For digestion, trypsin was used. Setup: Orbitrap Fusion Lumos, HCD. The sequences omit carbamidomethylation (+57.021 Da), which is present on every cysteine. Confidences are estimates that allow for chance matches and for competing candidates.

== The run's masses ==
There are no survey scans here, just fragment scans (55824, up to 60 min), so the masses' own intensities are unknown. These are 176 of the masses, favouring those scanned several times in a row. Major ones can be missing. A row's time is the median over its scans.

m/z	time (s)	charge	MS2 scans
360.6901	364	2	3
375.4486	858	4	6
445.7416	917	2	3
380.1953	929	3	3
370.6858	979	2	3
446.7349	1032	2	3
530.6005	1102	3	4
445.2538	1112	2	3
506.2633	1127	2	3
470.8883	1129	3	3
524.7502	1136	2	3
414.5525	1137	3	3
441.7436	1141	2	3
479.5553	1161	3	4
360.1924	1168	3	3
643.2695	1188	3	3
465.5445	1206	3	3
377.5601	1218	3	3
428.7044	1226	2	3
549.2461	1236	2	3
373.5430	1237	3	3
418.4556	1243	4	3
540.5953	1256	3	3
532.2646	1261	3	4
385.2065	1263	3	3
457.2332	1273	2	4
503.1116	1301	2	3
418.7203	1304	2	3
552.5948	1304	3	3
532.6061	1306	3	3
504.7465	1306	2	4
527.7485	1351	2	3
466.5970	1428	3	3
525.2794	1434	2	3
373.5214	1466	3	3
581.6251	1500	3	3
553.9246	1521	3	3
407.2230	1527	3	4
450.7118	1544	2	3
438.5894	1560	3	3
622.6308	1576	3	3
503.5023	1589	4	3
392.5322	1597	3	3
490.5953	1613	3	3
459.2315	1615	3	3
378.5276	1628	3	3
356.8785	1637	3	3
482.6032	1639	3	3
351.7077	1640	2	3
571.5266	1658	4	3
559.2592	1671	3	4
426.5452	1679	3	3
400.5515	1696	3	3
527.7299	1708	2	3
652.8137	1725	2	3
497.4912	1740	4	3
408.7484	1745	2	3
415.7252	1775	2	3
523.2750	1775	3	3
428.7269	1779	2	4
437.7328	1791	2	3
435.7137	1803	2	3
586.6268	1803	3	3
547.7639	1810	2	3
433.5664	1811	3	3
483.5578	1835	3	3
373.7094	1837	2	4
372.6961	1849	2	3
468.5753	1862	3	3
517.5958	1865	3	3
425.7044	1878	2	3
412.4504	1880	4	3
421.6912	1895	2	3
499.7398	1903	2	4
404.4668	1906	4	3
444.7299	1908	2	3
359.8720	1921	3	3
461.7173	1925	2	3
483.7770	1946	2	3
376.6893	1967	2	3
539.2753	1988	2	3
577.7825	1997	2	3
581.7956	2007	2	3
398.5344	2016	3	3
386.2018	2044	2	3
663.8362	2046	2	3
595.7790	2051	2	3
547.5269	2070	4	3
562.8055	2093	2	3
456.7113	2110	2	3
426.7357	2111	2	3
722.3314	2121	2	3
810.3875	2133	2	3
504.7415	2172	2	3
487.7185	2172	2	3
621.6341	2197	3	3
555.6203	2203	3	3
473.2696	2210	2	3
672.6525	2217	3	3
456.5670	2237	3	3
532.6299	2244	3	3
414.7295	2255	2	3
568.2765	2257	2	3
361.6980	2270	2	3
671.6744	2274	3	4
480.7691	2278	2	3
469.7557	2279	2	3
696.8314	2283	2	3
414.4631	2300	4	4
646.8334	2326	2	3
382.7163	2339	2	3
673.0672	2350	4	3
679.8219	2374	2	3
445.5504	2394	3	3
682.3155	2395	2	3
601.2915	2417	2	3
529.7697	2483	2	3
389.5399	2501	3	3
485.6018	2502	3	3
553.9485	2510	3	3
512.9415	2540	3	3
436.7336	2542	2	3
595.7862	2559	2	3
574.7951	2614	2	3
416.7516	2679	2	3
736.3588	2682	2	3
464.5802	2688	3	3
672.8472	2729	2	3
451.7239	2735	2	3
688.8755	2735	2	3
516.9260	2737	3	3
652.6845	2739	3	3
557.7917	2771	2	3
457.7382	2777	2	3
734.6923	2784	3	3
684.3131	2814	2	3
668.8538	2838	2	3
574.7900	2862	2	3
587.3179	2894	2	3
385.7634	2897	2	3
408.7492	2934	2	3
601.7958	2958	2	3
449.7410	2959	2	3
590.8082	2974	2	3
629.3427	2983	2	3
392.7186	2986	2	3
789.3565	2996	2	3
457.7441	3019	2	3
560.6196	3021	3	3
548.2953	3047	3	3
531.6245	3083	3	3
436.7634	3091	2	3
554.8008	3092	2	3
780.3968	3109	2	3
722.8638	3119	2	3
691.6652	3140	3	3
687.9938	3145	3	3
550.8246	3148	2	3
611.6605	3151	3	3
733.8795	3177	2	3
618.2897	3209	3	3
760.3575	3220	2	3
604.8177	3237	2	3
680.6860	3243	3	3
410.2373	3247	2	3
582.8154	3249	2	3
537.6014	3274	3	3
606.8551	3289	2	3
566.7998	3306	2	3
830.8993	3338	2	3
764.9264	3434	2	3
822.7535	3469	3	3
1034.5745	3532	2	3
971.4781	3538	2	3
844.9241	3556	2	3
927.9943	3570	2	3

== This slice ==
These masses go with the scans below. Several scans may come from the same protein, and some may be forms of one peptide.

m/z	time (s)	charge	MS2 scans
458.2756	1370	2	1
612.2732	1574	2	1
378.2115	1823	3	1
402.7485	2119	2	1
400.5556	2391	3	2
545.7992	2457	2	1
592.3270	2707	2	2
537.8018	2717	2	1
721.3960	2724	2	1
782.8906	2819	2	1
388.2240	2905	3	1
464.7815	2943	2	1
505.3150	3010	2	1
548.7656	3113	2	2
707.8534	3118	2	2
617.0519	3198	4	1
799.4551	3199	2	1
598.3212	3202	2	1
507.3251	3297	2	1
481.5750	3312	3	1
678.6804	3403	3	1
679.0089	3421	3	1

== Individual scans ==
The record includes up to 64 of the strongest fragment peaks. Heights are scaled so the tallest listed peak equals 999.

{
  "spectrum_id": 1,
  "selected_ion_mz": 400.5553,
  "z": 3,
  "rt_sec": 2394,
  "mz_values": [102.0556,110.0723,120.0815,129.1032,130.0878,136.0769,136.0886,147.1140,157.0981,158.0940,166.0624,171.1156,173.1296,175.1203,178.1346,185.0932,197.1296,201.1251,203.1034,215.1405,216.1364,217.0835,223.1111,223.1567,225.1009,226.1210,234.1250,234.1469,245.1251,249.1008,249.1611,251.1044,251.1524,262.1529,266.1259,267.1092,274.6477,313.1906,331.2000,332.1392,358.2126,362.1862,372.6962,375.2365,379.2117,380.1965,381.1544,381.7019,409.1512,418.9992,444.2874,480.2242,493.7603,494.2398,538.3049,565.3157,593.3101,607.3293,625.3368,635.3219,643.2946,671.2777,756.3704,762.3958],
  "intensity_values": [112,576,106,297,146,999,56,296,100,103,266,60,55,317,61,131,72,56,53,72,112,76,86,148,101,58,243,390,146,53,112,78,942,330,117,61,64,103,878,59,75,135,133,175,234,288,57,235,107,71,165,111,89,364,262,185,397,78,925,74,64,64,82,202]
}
Putative IDs:
#1 LHENVYIPSK [very strong]
Peak annotations: Imm-Y (136.0769); b2 (251.1524); y3 (331.2000); Imm-H (110.0723); b5 (593.3101); y2 (234.1469); b4 (494.2398); y1-H2O (129.1032); y1 (147.1140); b3 (380.1965); a5 (565.3157); y4 (444.2874); a2 (223.1567); y1-NH3 (130.0878); b3-H2O (362.1862); internal PS (185.0932); Imm-E (102.0556); y2-H2O (216.1364); internal HENV (480.2242); y3-H2O (313.1906); y3-H2O 2+ (157.0981); b6 (756.3704); internal HE (267.1092); internal HEN (381.1544); internal HE-H2O (249.1008)
Likely co-fragmented peptide: IHQESELHSYLSR/4 at m/z 400.46, with y1 (175.1203); y2 (262.1529); y3 (375.2365); b3 (379.2117); y4 (538.3049); y5 (625.3368); y6 (762.3958)

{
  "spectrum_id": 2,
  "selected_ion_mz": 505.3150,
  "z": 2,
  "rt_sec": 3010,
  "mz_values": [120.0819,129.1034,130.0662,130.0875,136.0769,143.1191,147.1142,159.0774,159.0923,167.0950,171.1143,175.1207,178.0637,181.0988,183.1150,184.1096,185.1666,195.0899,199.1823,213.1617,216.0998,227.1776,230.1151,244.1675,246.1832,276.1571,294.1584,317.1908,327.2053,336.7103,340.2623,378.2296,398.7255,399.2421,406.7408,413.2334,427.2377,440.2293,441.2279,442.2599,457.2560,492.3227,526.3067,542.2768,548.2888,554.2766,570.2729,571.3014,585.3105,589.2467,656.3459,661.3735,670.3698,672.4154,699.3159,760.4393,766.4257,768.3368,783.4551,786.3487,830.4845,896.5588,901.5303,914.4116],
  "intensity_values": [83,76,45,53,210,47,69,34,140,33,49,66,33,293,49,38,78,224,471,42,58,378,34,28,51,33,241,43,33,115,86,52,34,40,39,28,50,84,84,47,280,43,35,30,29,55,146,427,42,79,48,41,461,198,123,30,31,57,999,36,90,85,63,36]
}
Putative IDs:
#1 IILVNPANR [very strong]
Peak annotations: y7 (783.4551); a2 (199.1823); y6 (670.3698); y5 (571.3014); b2 (227.1776); y4 (457.2560); b3 (340.2623); y4-NH3 (440.2293); internal LV-CO (185.1666); y1 (175.1207); y5-NH3 (554.2766); internal LV (213.1617); internal LVN (327.2053); y7-NH3 (766.4257)

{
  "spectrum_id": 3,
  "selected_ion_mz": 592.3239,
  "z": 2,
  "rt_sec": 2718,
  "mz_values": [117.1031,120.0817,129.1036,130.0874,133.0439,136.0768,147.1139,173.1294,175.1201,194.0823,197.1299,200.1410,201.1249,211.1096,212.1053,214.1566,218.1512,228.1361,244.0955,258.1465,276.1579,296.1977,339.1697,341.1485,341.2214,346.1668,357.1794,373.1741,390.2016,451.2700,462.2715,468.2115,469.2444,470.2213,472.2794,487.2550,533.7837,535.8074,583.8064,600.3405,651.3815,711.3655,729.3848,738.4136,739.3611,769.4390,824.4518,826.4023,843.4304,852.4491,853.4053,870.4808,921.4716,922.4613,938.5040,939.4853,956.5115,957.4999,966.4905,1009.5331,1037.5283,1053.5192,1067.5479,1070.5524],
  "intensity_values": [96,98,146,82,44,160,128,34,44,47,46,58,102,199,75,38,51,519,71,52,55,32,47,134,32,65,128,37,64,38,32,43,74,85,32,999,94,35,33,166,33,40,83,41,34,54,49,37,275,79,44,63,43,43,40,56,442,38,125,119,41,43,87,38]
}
Putative IDs:
#1 VQINELPNEK [very strong]
Peak annotations: y4 (487.2550); b2 (228.1361); y8 (956.5115); y7 (843.4304); b2-NH3 (211.1096); y5 (600.3405); y1-H2O (129.1036); internal PNE (341.1485); internal INE (357.1794); y1 (147.1139); a9 (1009.5331); y9-H2O 2+ (533.7837); y9-NH3 (1067.5479); y6 (729.3848); y1-NH3 (130.0874); internal PN (212.1053); y4-H2O (469.2444); internal NE (244.0955); y3 (390.2016); a2 (200.1410); y8-NH3 (939.4853); y2 (276.1579); y2-H2O (258.1465); internal INE-H2O (339.1697); b9 (1037.5283); y8-H2O (938.5040); y3-NH3 (373.1741); y7-NH3 (826.4023); prec-NH3 2+ (583.8064); b3 (341.2214)

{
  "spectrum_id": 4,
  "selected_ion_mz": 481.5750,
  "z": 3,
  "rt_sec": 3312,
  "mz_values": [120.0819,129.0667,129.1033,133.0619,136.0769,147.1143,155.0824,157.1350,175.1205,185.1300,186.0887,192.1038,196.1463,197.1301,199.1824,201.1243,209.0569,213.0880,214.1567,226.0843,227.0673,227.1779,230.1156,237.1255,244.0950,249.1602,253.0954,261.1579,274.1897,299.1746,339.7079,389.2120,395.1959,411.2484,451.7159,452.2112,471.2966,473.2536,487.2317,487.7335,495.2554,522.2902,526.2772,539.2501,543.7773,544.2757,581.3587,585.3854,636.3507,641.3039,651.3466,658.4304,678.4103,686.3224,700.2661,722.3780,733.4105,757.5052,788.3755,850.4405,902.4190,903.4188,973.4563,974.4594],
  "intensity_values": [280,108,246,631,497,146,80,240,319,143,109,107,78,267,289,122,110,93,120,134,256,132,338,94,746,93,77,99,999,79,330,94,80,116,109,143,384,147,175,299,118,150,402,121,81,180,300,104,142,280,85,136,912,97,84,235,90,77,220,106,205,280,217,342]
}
Putative IDs:
#1 DQILANFDHDVR [very strong]
Peak annotations: y2 (274.1897); b2 (244.0950); y4 (526.2772); y1 (175.1205); y5 (641.3039); Imm-F (120.0819); b2-NH3 (227.0673); y6 (788.3755); y8 (973.4563); y7 (902.4190); y8 2+ (487.2317); b2-H2O (226.0843); y7 2+ (451.7159); y9 2+ (543.7773); internal LAN (299.1746)

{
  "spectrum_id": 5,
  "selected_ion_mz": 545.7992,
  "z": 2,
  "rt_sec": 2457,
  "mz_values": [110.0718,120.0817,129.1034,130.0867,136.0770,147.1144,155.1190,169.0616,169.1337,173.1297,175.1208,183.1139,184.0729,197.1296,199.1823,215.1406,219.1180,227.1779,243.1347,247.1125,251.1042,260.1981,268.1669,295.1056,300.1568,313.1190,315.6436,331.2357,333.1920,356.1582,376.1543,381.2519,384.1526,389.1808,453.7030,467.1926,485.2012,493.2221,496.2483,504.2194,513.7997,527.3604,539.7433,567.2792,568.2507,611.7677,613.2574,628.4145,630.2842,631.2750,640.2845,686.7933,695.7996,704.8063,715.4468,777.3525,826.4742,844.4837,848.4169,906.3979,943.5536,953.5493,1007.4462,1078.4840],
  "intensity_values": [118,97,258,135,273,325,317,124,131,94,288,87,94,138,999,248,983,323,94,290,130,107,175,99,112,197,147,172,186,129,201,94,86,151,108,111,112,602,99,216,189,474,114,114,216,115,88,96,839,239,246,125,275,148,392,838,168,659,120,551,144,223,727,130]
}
Putative IDs:
#1 M(+15.99)VESTPVAIK [very strong]
Peak annotations: a2 (219.1180); y8 (844.4837); y5 (527.3604); y7 (715.4468); y1 (147.1144); b2 (247.1125); y1-H2O (129.1034); b3 (376.1543); prec-CH4SO 2+ (513.7997); internal PVA (268.1669); y3 (331.2357); y8-H2O (826.4742); y9 (943.5536); y1-NH3 (130.0867); y2 (260.1981); y6 (628.4145); internal PVAI (381.2519); b2-CH4SO (183.1139)
Likely co-fragmented peptide: ILEGSGATEFHCSAR/3 at m/z 545.60, with y1 (175.1208); b2 (227.1779); y3 (333.1920); y4 (493.2221); y5 (630.2842); y6 (777.3525); y7 (906.3979); y8 (1007.4462); y9 (1078.4840)

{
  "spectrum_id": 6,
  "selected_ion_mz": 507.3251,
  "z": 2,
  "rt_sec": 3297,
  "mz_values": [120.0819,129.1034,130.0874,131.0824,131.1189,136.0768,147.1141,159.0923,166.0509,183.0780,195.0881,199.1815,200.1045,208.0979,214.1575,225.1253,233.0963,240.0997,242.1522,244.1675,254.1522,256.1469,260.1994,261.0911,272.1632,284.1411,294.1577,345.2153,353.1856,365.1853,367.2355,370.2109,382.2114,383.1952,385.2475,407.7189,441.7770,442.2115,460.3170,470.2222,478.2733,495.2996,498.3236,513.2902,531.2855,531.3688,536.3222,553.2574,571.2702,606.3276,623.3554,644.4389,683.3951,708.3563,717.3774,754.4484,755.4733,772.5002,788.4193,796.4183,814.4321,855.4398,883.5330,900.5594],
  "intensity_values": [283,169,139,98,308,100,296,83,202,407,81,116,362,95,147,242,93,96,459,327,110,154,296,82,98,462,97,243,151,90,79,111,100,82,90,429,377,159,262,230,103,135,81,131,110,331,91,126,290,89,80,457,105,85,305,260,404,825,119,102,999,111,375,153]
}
Putative IDs:
#1 IQQLASIIK [very strong]
Peak annotations: y7 (772.5002); b2 (242.1522); y6 (644.4389); y7-NH3 (755.4733); y8-H2O 2+ (441.7770); y8-NH3 (883.5330); y1 (147.1141); y2 (260.1994); y4 (460.3170); b7 (754.4484); b2-NH3 (225.1253); y1-H2O (129.1034); y8 (900.5594); b3-NH3 (353.1856); a2 (214.1575); y1-NH3 (130.0874); b3 (370.2109); internal LAS-H2O (254.1522); internal LAS (272.1632); b5-H2O (536.3222); internal LASI (385.2475); prec-H2O 2+ (498.3236); b6-H2O (623.3554)

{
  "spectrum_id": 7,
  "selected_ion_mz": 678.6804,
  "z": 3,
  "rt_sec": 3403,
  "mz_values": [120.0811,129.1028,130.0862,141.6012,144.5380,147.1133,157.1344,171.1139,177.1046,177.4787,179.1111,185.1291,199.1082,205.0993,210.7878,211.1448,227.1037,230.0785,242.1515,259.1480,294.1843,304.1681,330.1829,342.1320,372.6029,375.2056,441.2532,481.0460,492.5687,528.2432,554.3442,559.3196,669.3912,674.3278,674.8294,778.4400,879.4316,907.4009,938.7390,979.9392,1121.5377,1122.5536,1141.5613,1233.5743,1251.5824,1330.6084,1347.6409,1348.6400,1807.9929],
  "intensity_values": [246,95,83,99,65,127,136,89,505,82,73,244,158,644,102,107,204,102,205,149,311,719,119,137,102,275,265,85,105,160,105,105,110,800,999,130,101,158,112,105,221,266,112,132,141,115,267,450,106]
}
Putative IDs:
#1 GFVALAGAPEDNNSHLFFK [very strong]
Peak annotations: y11 2+ isotope (674.8294); y11 2+ (674.3278); b3 (304.1681); b2 (205.0993); a2 (177.1046); y2 (294.1843); b4 (375.2056); y11 (1347.6409); y3 (441.2532); Imm-F (120.0811); internal AL (185.1291); y9 (1121.5377); internal LAG (242.1515); internal PE (227.1037); internal PE-CO (199.1082); internal PED (342.1320); internal AL-CO (157.1344); y10-NH3 (1233.5743); y6 (778.4400); y1 (147.1133); y11-NH3 (1330.6084); b6 (559.3196); y4 (554.3442); internal DN (230.0785); y1-H2O (129.1028); internal VA (171.1139); y1-NH3 (130.0862)

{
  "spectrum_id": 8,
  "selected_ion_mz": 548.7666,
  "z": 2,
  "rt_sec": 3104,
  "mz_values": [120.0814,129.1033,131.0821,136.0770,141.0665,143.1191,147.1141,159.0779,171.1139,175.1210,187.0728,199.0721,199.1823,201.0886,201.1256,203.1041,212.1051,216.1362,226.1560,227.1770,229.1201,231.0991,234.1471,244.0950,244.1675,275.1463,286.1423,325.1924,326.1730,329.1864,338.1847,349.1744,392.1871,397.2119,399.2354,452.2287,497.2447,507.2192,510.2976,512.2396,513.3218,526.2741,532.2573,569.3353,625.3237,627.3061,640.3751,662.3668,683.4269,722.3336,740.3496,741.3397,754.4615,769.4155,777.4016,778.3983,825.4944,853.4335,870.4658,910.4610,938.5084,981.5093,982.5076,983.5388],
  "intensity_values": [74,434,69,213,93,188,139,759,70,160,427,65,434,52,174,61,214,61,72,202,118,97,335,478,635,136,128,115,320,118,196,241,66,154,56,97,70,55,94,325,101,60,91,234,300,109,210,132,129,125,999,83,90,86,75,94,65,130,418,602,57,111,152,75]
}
Putative IDs:
#1 DAGIDLYDSK [very strong]
Peak annotations: y6 (740.3496); a2 (159.0779); y8 (910.4610); b3 (244.0950); y1-H2O (129.1033); b2 (187.0728); y2 (234.1471); y4 (512.2396); y5 (625.3237); y3 (349.1744); Imm-Y (136.0770); internal GI-CO (143.1191); internal ID-CO (201.1256); y1 (147.1141); y7 (853.4335); internal GID (286.1423); internal ID (229.1201); internal GI (171.1139); internal DLY (392.1871); y2-H2O (216.1362)

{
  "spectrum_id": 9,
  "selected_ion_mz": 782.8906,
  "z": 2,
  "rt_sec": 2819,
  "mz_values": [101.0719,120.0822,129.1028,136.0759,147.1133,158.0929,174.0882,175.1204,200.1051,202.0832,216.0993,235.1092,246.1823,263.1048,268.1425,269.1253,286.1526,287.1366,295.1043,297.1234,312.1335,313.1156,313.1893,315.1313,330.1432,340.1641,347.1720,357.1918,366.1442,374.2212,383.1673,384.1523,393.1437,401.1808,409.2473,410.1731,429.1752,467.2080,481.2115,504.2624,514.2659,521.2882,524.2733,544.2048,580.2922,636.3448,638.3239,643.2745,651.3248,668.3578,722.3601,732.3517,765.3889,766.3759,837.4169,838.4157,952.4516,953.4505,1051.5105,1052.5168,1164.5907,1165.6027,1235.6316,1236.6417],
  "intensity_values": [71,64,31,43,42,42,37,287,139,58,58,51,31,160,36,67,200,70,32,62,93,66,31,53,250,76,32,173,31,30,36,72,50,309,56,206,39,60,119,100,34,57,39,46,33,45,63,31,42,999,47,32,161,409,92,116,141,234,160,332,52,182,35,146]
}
Putative IDs:
#1 NSQAIVDAQNDYVK [very strong]
Peak annotations: y6 (766.3759); b4 (401.1808); b3 (330.1432); y9 (1051.5105); y8 (952.4516); b3-H2O (312.1335); y7 (837.4169); b4-NH3 (384.1523); Imm-Q (101.0719); internal SQA (287.1366); internal SQA-H2O (269.1253); b3-NH3 (313.1156); y5 (638.3239); b2 (202.0832); y3 (409.2473); internal DAQ (315.1313); y10 (1164.5907); internal NDY (393.1437); Imm-Y (136.0759); y1 (147.1133); y4 (524.2733); internal DAQN (429.1752); a2 (174.0882); b4-H2O (383.1673); y11 (1235.6316); b5 (514.2659); y1-H2O (129.1028); internal QAI (313.1893); y2 (246.1823)

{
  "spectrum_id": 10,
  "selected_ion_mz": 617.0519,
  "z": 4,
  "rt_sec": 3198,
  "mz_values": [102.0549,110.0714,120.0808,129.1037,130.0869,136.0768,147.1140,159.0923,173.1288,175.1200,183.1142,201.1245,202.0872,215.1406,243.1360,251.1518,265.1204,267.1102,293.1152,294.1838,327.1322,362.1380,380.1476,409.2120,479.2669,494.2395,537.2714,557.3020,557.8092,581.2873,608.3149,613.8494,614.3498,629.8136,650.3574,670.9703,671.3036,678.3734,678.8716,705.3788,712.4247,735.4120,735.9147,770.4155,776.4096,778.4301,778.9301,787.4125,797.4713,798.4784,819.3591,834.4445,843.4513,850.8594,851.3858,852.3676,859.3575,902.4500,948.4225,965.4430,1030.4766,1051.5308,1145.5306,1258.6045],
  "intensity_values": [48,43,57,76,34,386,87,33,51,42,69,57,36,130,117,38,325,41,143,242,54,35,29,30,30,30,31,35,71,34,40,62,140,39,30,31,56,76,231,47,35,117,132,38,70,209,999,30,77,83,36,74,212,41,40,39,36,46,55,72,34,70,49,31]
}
Putative IDs:
#1 IEVIHEENNELNEN(+0.98)HLQDFK [strong]
#2 IEVIHEENNELN(+0.98)ENHLQDFK [very weak]
These differ only in where the modification sits.
Peak annotations, assuming the first: y2 (294.1838); a2 (215.1406); b2 (243.1360); y1 (147.1140); y1-H2O (129.1037); Imm-F (120.0808); y16 3+ isotope (671.3036); y9 (1145.5306); Imm-E (102.0549); y7 (902.4500); Imm-H (110.0714); y10 2+ (629.8136); y1-NH3 (130.0869); y16 3+ (670.9703); y4 (537.2714); y5 (650.3574); y3 (409.2120); y6 (787.4125)

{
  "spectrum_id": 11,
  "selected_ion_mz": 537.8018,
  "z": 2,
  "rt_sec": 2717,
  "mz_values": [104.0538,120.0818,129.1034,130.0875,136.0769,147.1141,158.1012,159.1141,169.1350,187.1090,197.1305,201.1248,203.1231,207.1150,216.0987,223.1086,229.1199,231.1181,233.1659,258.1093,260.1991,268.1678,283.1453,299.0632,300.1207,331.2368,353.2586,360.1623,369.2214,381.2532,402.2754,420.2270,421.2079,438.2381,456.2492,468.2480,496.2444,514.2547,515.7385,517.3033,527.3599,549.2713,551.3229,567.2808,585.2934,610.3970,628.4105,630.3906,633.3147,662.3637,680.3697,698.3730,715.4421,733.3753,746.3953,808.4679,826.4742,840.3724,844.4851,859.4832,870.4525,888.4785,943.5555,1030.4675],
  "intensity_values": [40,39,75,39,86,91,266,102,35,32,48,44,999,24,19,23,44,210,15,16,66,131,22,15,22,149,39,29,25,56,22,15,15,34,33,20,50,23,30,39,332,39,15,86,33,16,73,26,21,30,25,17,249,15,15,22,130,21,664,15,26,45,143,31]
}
Compared with scan 5, the neutral mass is about 15.99 Da lighter. Recurring here: that scan's y1, y2, y3, y5, y6, y7, y8 and y9. Moved by the same mass: that scan's b2 to 231.1181, b3 to 360.1623.
Putative IDs:
#1 MVESTPVAIK [very strong]
Peak annotations: a2 (203.1231); y8 (844.4851); y5 (527.3599); y7 (715.4421); b2 (231.1181); y3 (331.2368); y9 (943.5555); internal PVA (268.1678); y8-H2O (826.4742); y1 (147.1141); y1-H2O (129.1034); y6 (628.4105); y2 (260.1991); internal PVAI (381.2532); internal PV (197.1305); internal VE-CO (201.1248); internal VE (229.1199); Imm-M (104.0538); y1-NH3 (130.0875); internal PV-CO (169.1350); b3 (360.1623); y6-H2O (610.3970)

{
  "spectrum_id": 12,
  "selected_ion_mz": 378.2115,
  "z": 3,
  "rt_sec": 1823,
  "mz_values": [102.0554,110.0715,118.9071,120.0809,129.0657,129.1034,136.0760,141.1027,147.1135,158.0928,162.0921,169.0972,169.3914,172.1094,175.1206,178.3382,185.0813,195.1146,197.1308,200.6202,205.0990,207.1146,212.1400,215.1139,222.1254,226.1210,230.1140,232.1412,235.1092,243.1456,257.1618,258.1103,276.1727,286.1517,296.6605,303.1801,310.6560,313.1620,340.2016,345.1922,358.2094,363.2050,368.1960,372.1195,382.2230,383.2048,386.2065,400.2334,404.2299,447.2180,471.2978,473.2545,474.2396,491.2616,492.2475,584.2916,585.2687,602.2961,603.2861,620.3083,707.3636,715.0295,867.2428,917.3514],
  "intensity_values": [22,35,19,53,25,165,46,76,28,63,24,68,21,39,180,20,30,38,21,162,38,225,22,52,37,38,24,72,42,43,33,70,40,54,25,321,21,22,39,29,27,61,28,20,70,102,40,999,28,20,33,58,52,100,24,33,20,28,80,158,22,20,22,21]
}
Putative IDs:
#1 SFKQEIPAGR [very strong]
Peak annotations: y4 (400.2334); y3 (303.1801); a2 (207.1146); y1 (175.1206); y4 2+ (200.6202); b5 (620.3083); y4-NH3 (383.2048); b4 (491.2616); b5-NH3 (603.2861); internal PA-CO (141.1027); y2 (232.1412); y4-H2O (382.2230); internal QE (258.1103); internal PA (169.0972); y1-NH3 (158.0928); b3 (363.2050); b4-H2O (473.2545); y3-NH3 (286.1517); Imm-F (120.0809); b4-NH3 (474.2396); y2-NH3 (215.1139); b2 (235.1092); internal KQE (386.2065); internal FK (276.1727); internal PAG (226.1210); y5 2+ (257.1618); b3-H2O (345.1922); internal KQE-H2O (368.1960); internal FKQ (404.2299); b5-H2O (602.2961); internal AG (129.0657); internal QE-CO (230.1140); Imm-E (102.0554); b5 2+ (310.6560)

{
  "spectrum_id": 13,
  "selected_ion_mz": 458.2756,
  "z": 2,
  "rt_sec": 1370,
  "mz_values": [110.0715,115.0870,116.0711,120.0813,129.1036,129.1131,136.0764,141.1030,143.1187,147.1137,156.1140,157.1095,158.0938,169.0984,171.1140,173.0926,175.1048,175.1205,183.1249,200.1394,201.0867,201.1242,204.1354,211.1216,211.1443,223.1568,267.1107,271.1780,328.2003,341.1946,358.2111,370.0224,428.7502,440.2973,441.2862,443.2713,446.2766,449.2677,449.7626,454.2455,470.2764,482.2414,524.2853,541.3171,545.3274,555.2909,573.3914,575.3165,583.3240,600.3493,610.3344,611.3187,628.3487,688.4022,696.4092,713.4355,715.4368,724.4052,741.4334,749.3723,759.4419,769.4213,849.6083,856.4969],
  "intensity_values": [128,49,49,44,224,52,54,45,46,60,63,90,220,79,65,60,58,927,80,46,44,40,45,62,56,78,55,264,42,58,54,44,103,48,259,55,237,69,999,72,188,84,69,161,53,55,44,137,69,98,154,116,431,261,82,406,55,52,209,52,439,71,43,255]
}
Putative IDs:
#1 RAIEASLR [very strong]
Peak annotations: prec-NH3 2+ (449.7626); y1 (175.1205); y7 (759.4419); b6 (628.3487); a7 (713.4355); y2-NH3 (271.1780); y6 (688.4022); y4 (446.2766); y1-NH3 (158.0938); b7 (741.4334); b4 (470.2764); b5 (541.3171); b6-H2O (610.3344); y5 (575.3165); b6-NH3 (611.3187); a6 (600.3493); y1-H2O (157.1095); b5-NH3 (524.2853); prec-H2O 2+ (449.2677); b2-NH3 (211.1216); internal EA-CO (173.0926); y3-NH3 (358.2111); b7-NH3 (724.4052); a1 (129.1131); internal EA (201.0867); internal SL (201.1242)
Likely co-fragmented peptide: SKEHVNIGTIGHVDHGK/4 at m/z 457.75, with y1 (147.1137); y2 (204.1354); y3 (341.1946); b4 (482.2414); y5 (555.2909); y7 (749.3723)

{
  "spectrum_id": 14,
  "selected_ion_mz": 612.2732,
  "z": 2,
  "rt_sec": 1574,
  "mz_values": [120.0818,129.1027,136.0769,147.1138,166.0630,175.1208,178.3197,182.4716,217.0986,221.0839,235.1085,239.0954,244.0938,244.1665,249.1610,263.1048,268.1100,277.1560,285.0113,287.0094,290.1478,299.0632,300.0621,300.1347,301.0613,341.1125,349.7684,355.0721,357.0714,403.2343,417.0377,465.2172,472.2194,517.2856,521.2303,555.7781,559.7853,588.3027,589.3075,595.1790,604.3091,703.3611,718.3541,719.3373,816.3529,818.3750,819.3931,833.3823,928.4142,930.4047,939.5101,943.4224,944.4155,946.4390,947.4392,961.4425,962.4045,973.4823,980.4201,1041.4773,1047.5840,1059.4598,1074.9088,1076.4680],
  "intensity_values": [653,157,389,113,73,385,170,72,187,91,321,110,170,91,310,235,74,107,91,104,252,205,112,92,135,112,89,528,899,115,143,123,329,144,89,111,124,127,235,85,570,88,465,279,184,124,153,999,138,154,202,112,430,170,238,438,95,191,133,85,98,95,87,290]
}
Putative IDs:
#1 FDQN(+0.98)NSNIDR [weak]
#2 FDQNN(+0.98)SNIDR [weak]
These differ only in where the modification sits.
Peak annotations, assuming the first: y7 (833.3823); Imm-F (120.0818); y5 (604.3091); y6 (718.3541); y8 (961.4425); y8-NH3 (944.4155); y1 (175.1208); y8-H2O 2+ (472.2194); a2 (235.1085); y9 (1076.4680); y2 (290.1478); b2 (263.1048); y7-NH3 (816.3529); internal DQ (244.0938); y3 (403.2343); y8-H2O (943.4224)

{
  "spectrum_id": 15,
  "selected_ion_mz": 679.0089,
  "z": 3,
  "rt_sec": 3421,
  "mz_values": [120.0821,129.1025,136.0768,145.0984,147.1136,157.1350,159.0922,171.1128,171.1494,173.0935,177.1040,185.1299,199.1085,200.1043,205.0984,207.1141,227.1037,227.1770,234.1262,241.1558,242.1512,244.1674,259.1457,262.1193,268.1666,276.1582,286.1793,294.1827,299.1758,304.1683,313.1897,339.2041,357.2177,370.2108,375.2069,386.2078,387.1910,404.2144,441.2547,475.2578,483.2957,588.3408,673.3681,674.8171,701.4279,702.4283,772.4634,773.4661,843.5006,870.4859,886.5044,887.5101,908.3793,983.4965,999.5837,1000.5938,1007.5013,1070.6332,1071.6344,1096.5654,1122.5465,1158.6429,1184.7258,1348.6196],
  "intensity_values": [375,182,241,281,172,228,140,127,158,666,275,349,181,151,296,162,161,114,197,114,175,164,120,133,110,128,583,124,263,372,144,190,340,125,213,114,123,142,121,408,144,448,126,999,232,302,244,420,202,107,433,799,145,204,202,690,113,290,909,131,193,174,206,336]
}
Putative IDs:
#1 GFVALAGAPEDNN(+0.98)SHLFFK [weak]
#2 GFVALAGAPEDN(+0.98)NSHLFFK [weak]
These differ only in where the modification sits.
Peak annotations, assuming the first: y11 2+ (674.8171); Imm-F (120.0821); b3 (304.1683); y11 (1348.6196); b2 (205.0984); a2 (177.1040); b4 (375.2069); y1-H2O (129.1025); internal LAG (242.1512); y1 (147.1136); internal AGA (200.1043); internal ALAG (313.1897); y2 (294.1827); y3 (441.2547); y8 (1007.5013)

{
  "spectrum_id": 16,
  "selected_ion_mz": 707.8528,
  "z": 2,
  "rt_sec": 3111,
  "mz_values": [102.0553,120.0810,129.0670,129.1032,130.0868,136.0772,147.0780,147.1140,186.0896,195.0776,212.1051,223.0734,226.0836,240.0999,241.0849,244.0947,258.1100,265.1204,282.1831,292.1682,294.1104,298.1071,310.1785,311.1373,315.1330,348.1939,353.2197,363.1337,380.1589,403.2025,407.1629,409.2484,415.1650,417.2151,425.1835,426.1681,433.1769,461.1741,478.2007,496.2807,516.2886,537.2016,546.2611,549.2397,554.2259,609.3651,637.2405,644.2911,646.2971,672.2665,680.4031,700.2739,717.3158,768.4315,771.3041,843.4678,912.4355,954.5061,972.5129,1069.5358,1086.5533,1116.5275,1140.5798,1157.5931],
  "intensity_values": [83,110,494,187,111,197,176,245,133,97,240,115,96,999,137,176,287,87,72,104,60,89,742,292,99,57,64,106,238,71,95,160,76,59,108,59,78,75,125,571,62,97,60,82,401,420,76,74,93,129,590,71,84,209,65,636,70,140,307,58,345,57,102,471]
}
Putative IDs:
#1 EQANEYALSVYK [very strong]
Peak annotations: b2-H2O (240.0999); y2 (310.1785); y7 (843.4678); y6 (680.4031); y4 (496.2807); y10 (1157.5931); y5 (609.3651); b5-H2O (554.2259); y9 (1086.5533); y8 (972.5129); b3-H2O (311.1373); b2 (258.1100); y1 (147.1140); Imm-Y (136.0772); y1-H2O (129.1032); internal NE (244.0947); y3 (409.2484); y8-H2O (954.5061); b2-NH3 (241.0849); internal AN (186.0896); internal ANEY (478.2007); y1-NH3 (130.0868); b4-H2O (425.1835); y2-H2O (292.1682); internal ANE (315.1330); internal NE-H2O (226.0836); a1 (102.0553); b4-NH3 (426.1681); y9-NH3 (1069.5358); internal YAL (348.1939)

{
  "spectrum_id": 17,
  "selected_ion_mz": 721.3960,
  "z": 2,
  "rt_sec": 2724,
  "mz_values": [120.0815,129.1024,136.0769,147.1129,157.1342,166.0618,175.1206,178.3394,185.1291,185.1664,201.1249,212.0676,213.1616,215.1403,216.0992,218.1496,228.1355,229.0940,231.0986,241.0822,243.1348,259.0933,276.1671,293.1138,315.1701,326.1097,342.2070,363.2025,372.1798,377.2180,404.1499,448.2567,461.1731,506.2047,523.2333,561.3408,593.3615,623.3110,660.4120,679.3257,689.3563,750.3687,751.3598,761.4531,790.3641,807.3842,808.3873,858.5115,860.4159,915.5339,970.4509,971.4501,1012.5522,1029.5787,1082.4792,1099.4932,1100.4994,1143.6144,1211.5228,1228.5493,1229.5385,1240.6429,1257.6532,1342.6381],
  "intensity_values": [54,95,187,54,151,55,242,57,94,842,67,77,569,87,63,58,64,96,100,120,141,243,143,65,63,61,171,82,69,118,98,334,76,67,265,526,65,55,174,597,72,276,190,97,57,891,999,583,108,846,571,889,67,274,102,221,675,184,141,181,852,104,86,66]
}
Putative IDs:
#1 ALNNNGPTVIATTR [very strong]
Peak annotations: y9 (915.5339); y8 (858.5115); y5 (561.3408); y4 (448.2567); y10 (1029.5787); y1 (175.1206); y11 (1143.6144); y6 (660.4120); a2 (157.1342); y2 (276.1671); y3 (377.2180); y12-NH3 (1240.6429); y7 (761.4531); b2 (185.1291); y12 (1257.6532); y10-NH3 (1012.5522)

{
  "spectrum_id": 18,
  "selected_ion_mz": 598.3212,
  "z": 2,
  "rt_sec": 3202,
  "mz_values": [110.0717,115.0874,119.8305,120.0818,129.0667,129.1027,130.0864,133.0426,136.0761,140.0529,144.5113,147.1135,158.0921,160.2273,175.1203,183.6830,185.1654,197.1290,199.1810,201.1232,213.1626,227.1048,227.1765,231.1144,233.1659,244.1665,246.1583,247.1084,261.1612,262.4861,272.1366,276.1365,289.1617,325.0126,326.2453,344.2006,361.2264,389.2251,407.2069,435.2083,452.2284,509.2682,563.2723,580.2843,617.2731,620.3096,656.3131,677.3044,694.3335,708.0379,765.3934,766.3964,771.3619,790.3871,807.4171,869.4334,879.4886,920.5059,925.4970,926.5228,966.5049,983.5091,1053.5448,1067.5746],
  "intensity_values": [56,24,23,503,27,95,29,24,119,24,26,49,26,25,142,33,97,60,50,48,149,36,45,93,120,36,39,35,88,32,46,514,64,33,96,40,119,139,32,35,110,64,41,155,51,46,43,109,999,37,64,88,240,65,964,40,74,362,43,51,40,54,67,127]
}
Putative IDs:
#1 GAFLINQYNR [very strong]
Peak annotations: y5 (694.3335); y6 (807.4171); b3 (276.1365); Imm-F (120.0818); y7 (920.5059); y4 (580.2843); y1 (175.1203); b4 (389.2251); y8 (1067.5746); internal FL-CO (233.1659); Imm-Y (136.0761); a4 (361.2264); y3 (452.2284); y5-NH3 (677.3044); internal FL (261.1612); y6-NH3 (790.3871); y2 (289.1617); internal LI-CO (199.1810); y2-NH3 (272.1366); internal LI (227.1765); y3-NH3 (435.2083); b2 (129.0667); y1-NH3 (158.0921)

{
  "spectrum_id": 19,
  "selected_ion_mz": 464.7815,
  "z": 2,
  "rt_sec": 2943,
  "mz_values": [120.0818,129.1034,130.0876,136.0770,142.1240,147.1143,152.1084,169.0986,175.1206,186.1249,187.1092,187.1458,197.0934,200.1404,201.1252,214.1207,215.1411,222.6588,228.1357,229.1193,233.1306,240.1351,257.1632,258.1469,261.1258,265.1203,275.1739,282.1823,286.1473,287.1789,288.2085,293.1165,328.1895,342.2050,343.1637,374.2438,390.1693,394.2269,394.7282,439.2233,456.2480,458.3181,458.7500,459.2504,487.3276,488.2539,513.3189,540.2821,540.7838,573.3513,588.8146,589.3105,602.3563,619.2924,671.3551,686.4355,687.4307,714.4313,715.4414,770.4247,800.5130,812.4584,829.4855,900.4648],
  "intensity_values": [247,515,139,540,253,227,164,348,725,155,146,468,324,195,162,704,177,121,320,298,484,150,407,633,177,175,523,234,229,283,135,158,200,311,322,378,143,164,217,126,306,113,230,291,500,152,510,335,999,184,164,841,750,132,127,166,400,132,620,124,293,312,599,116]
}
Putative IDs:
#1 VNIDLVQK [very strong]
Peak annotations: y5 (602.3563); b2 (214.1207); y2-NH3 (258.1469); y6 (715.4414); y7 (829.4855); y2 (275.1739); y1-H2O (129.1034); y4 (487.3276); y2-H2O (257.1632); y3 (374.2438); b2-NH3 (197.0934); internal NID (343.1637); y7-NH3 (812.4584); internal IDL (342.2050); internal NIDL (456.2480); y1 (147.1143); internal DLV (328.1895); a2 (186.1249); y1-NH3 (130.0876)

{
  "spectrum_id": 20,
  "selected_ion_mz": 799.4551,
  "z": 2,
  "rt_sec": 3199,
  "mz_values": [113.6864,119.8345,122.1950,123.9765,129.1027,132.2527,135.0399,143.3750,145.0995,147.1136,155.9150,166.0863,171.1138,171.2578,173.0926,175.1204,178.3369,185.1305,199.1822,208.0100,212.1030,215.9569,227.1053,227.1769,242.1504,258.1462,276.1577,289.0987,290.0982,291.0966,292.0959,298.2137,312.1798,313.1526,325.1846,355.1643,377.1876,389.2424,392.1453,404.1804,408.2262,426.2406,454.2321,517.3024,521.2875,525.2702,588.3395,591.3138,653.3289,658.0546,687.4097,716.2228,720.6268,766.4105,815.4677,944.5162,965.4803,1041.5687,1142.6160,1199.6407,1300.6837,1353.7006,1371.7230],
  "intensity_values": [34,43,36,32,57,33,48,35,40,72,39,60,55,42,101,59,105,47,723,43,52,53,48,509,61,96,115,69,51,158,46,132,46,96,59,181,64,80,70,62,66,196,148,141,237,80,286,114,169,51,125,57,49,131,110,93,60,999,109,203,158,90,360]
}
Putative IDs:
#1 IIATGTPEQVAQIEK [strong]
Peak annotations: y9 (1041.5687); a2 (199.1822); b2 (227.1769); y13 (1371.7230); y5 (588.3395); y9 2+ (521.2875); y11 (1199.6407); internal PEQ (355.1643); internal PEQVAQ (653.3289); y12 (1300.6837); internal PEQV (454.2321); y4 (517.3024); b3 (298.2137); y6 (687.4097); y2 (276.1577); y11-H2O 2+ (591.3138); y7 (815.4677); y10 (1142.6160); internal AT (173.0926); y2-H2O (258.1462); y8 (944.5162); y13-H2O (1353.7006); internal PEQVA (525.2702); y3 (389.2424); y1 (147.1136); internal QI (242.1504); y1-H2O (129.1027); internal VA (171.1138); internal PE (227.1053); internal IA (185.1305); internal AT-CO (145.0995)

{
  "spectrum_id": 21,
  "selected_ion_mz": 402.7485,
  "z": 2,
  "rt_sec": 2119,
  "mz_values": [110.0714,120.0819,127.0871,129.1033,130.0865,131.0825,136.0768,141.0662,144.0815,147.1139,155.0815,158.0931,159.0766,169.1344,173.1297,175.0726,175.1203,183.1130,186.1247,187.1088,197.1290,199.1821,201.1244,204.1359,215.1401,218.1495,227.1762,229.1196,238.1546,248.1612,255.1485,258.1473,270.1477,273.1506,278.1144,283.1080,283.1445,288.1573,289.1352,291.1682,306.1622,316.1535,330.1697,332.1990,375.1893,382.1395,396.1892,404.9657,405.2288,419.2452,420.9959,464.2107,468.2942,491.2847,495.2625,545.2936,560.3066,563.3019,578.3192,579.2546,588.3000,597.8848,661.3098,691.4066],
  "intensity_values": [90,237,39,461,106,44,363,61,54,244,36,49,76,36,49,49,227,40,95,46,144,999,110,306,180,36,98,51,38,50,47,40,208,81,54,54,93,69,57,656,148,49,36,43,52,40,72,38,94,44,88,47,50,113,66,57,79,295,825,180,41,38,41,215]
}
Putative IDs:
#1 LISSLSGK [very strong]
Peak annotations: a2 (199.1821); y6 (578.3192); y3 (291.1682); y1-H2O (129.1033); y2 (204.1359); y1 (147.1139); y7 (691.4066); internal ISS-H2O (270.1477); y5 (491.2847); internal IS (201.1244); y1-NH3 (130.0865); b2 (227.1762); y2-H2O (186.1247); y6-H2O (560.3066); internal ISS (288.1573); internal SSLS (375.1893); internal SS (175.0726); internal IS-CO (173.1297); y2-NH3 (187.1088); internal LSG (258.1473); internal IS-H2O (183.1130)

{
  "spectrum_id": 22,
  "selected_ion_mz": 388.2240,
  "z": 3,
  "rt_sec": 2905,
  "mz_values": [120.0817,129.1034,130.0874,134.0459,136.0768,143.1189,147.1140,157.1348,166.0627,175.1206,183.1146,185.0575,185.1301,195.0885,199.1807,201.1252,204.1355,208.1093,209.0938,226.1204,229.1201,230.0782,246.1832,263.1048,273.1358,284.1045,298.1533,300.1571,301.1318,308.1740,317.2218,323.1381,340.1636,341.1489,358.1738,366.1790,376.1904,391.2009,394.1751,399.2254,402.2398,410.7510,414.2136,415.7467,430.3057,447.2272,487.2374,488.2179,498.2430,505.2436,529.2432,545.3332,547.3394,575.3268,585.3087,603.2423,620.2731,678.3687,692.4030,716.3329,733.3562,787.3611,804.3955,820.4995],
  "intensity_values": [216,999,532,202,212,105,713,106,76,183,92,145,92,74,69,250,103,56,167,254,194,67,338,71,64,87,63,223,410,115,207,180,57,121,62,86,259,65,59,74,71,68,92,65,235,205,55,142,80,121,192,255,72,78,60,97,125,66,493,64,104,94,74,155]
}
Putative IDs:
#1 IDNKFDLAVK [very strong]
Peak annotations: y1-H2O (129.1034); y1 (147.1140); y1-NH3 (130.0874); y6 (692.4030); y2 (246.1832); internal FDL (376.1904); y5 (545.3332); a2 (201.1252); y4 (430.3057); internal DLA (300.1571); Imm-F (120.0817); y3 (317.2218); internal FDLA (447.2272); b2 (229.1201); y7 (820.4995); internal DNKF (505.2436); b6 (733.3562); internal DLAV (399.2254); y7-NH3 2+ (402.2398); y7 2+ (410.7510); internal KFD (391.2009); b6-NH3 (716.3329); b6-H2O 2+ (358.1738)

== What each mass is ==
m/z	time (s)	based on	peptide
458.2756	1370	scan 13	RAIEASLR
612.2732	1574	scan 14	FDQN(+0.98)NSNIDR (site uncertain)
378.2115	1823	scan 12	SFKQEIPAGR
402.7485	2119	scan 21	LISSLSGK
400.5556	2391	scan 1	LHENVYIPSK
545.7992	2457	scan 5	M(+15.99)VESTPVAIK
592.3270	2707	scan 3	VQINELPNEK
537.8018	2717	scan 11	MVESTPVAIK
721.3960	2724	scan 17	ALNNNGPTVIATTR
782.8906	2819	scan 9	NSQAIVDAQNDYVK
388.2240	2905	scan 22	IDNKFDLAVK
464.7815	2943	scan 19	VNIDLVQK
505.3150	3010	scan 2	IILVNPANR
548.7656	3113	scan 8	DAGIDLYDSK
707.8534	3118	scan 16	EQANEYALSVYK
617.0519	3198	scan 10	IEVIHEENNELNEN(+0.98)HLQDFK (site uncertain)
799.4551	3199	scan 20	IIATGTPEQVAQIEK
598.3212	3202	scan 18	GAFLINQYNR
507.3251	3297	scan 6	IQQLASIIK
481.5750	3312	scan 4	DQILANFDHDVR
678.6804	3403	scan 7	GFVALAGAPEDNNSHLFFK
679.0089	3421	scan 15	GFVALAGAPEDNN(+0.98)SHLFFK (site uncertain)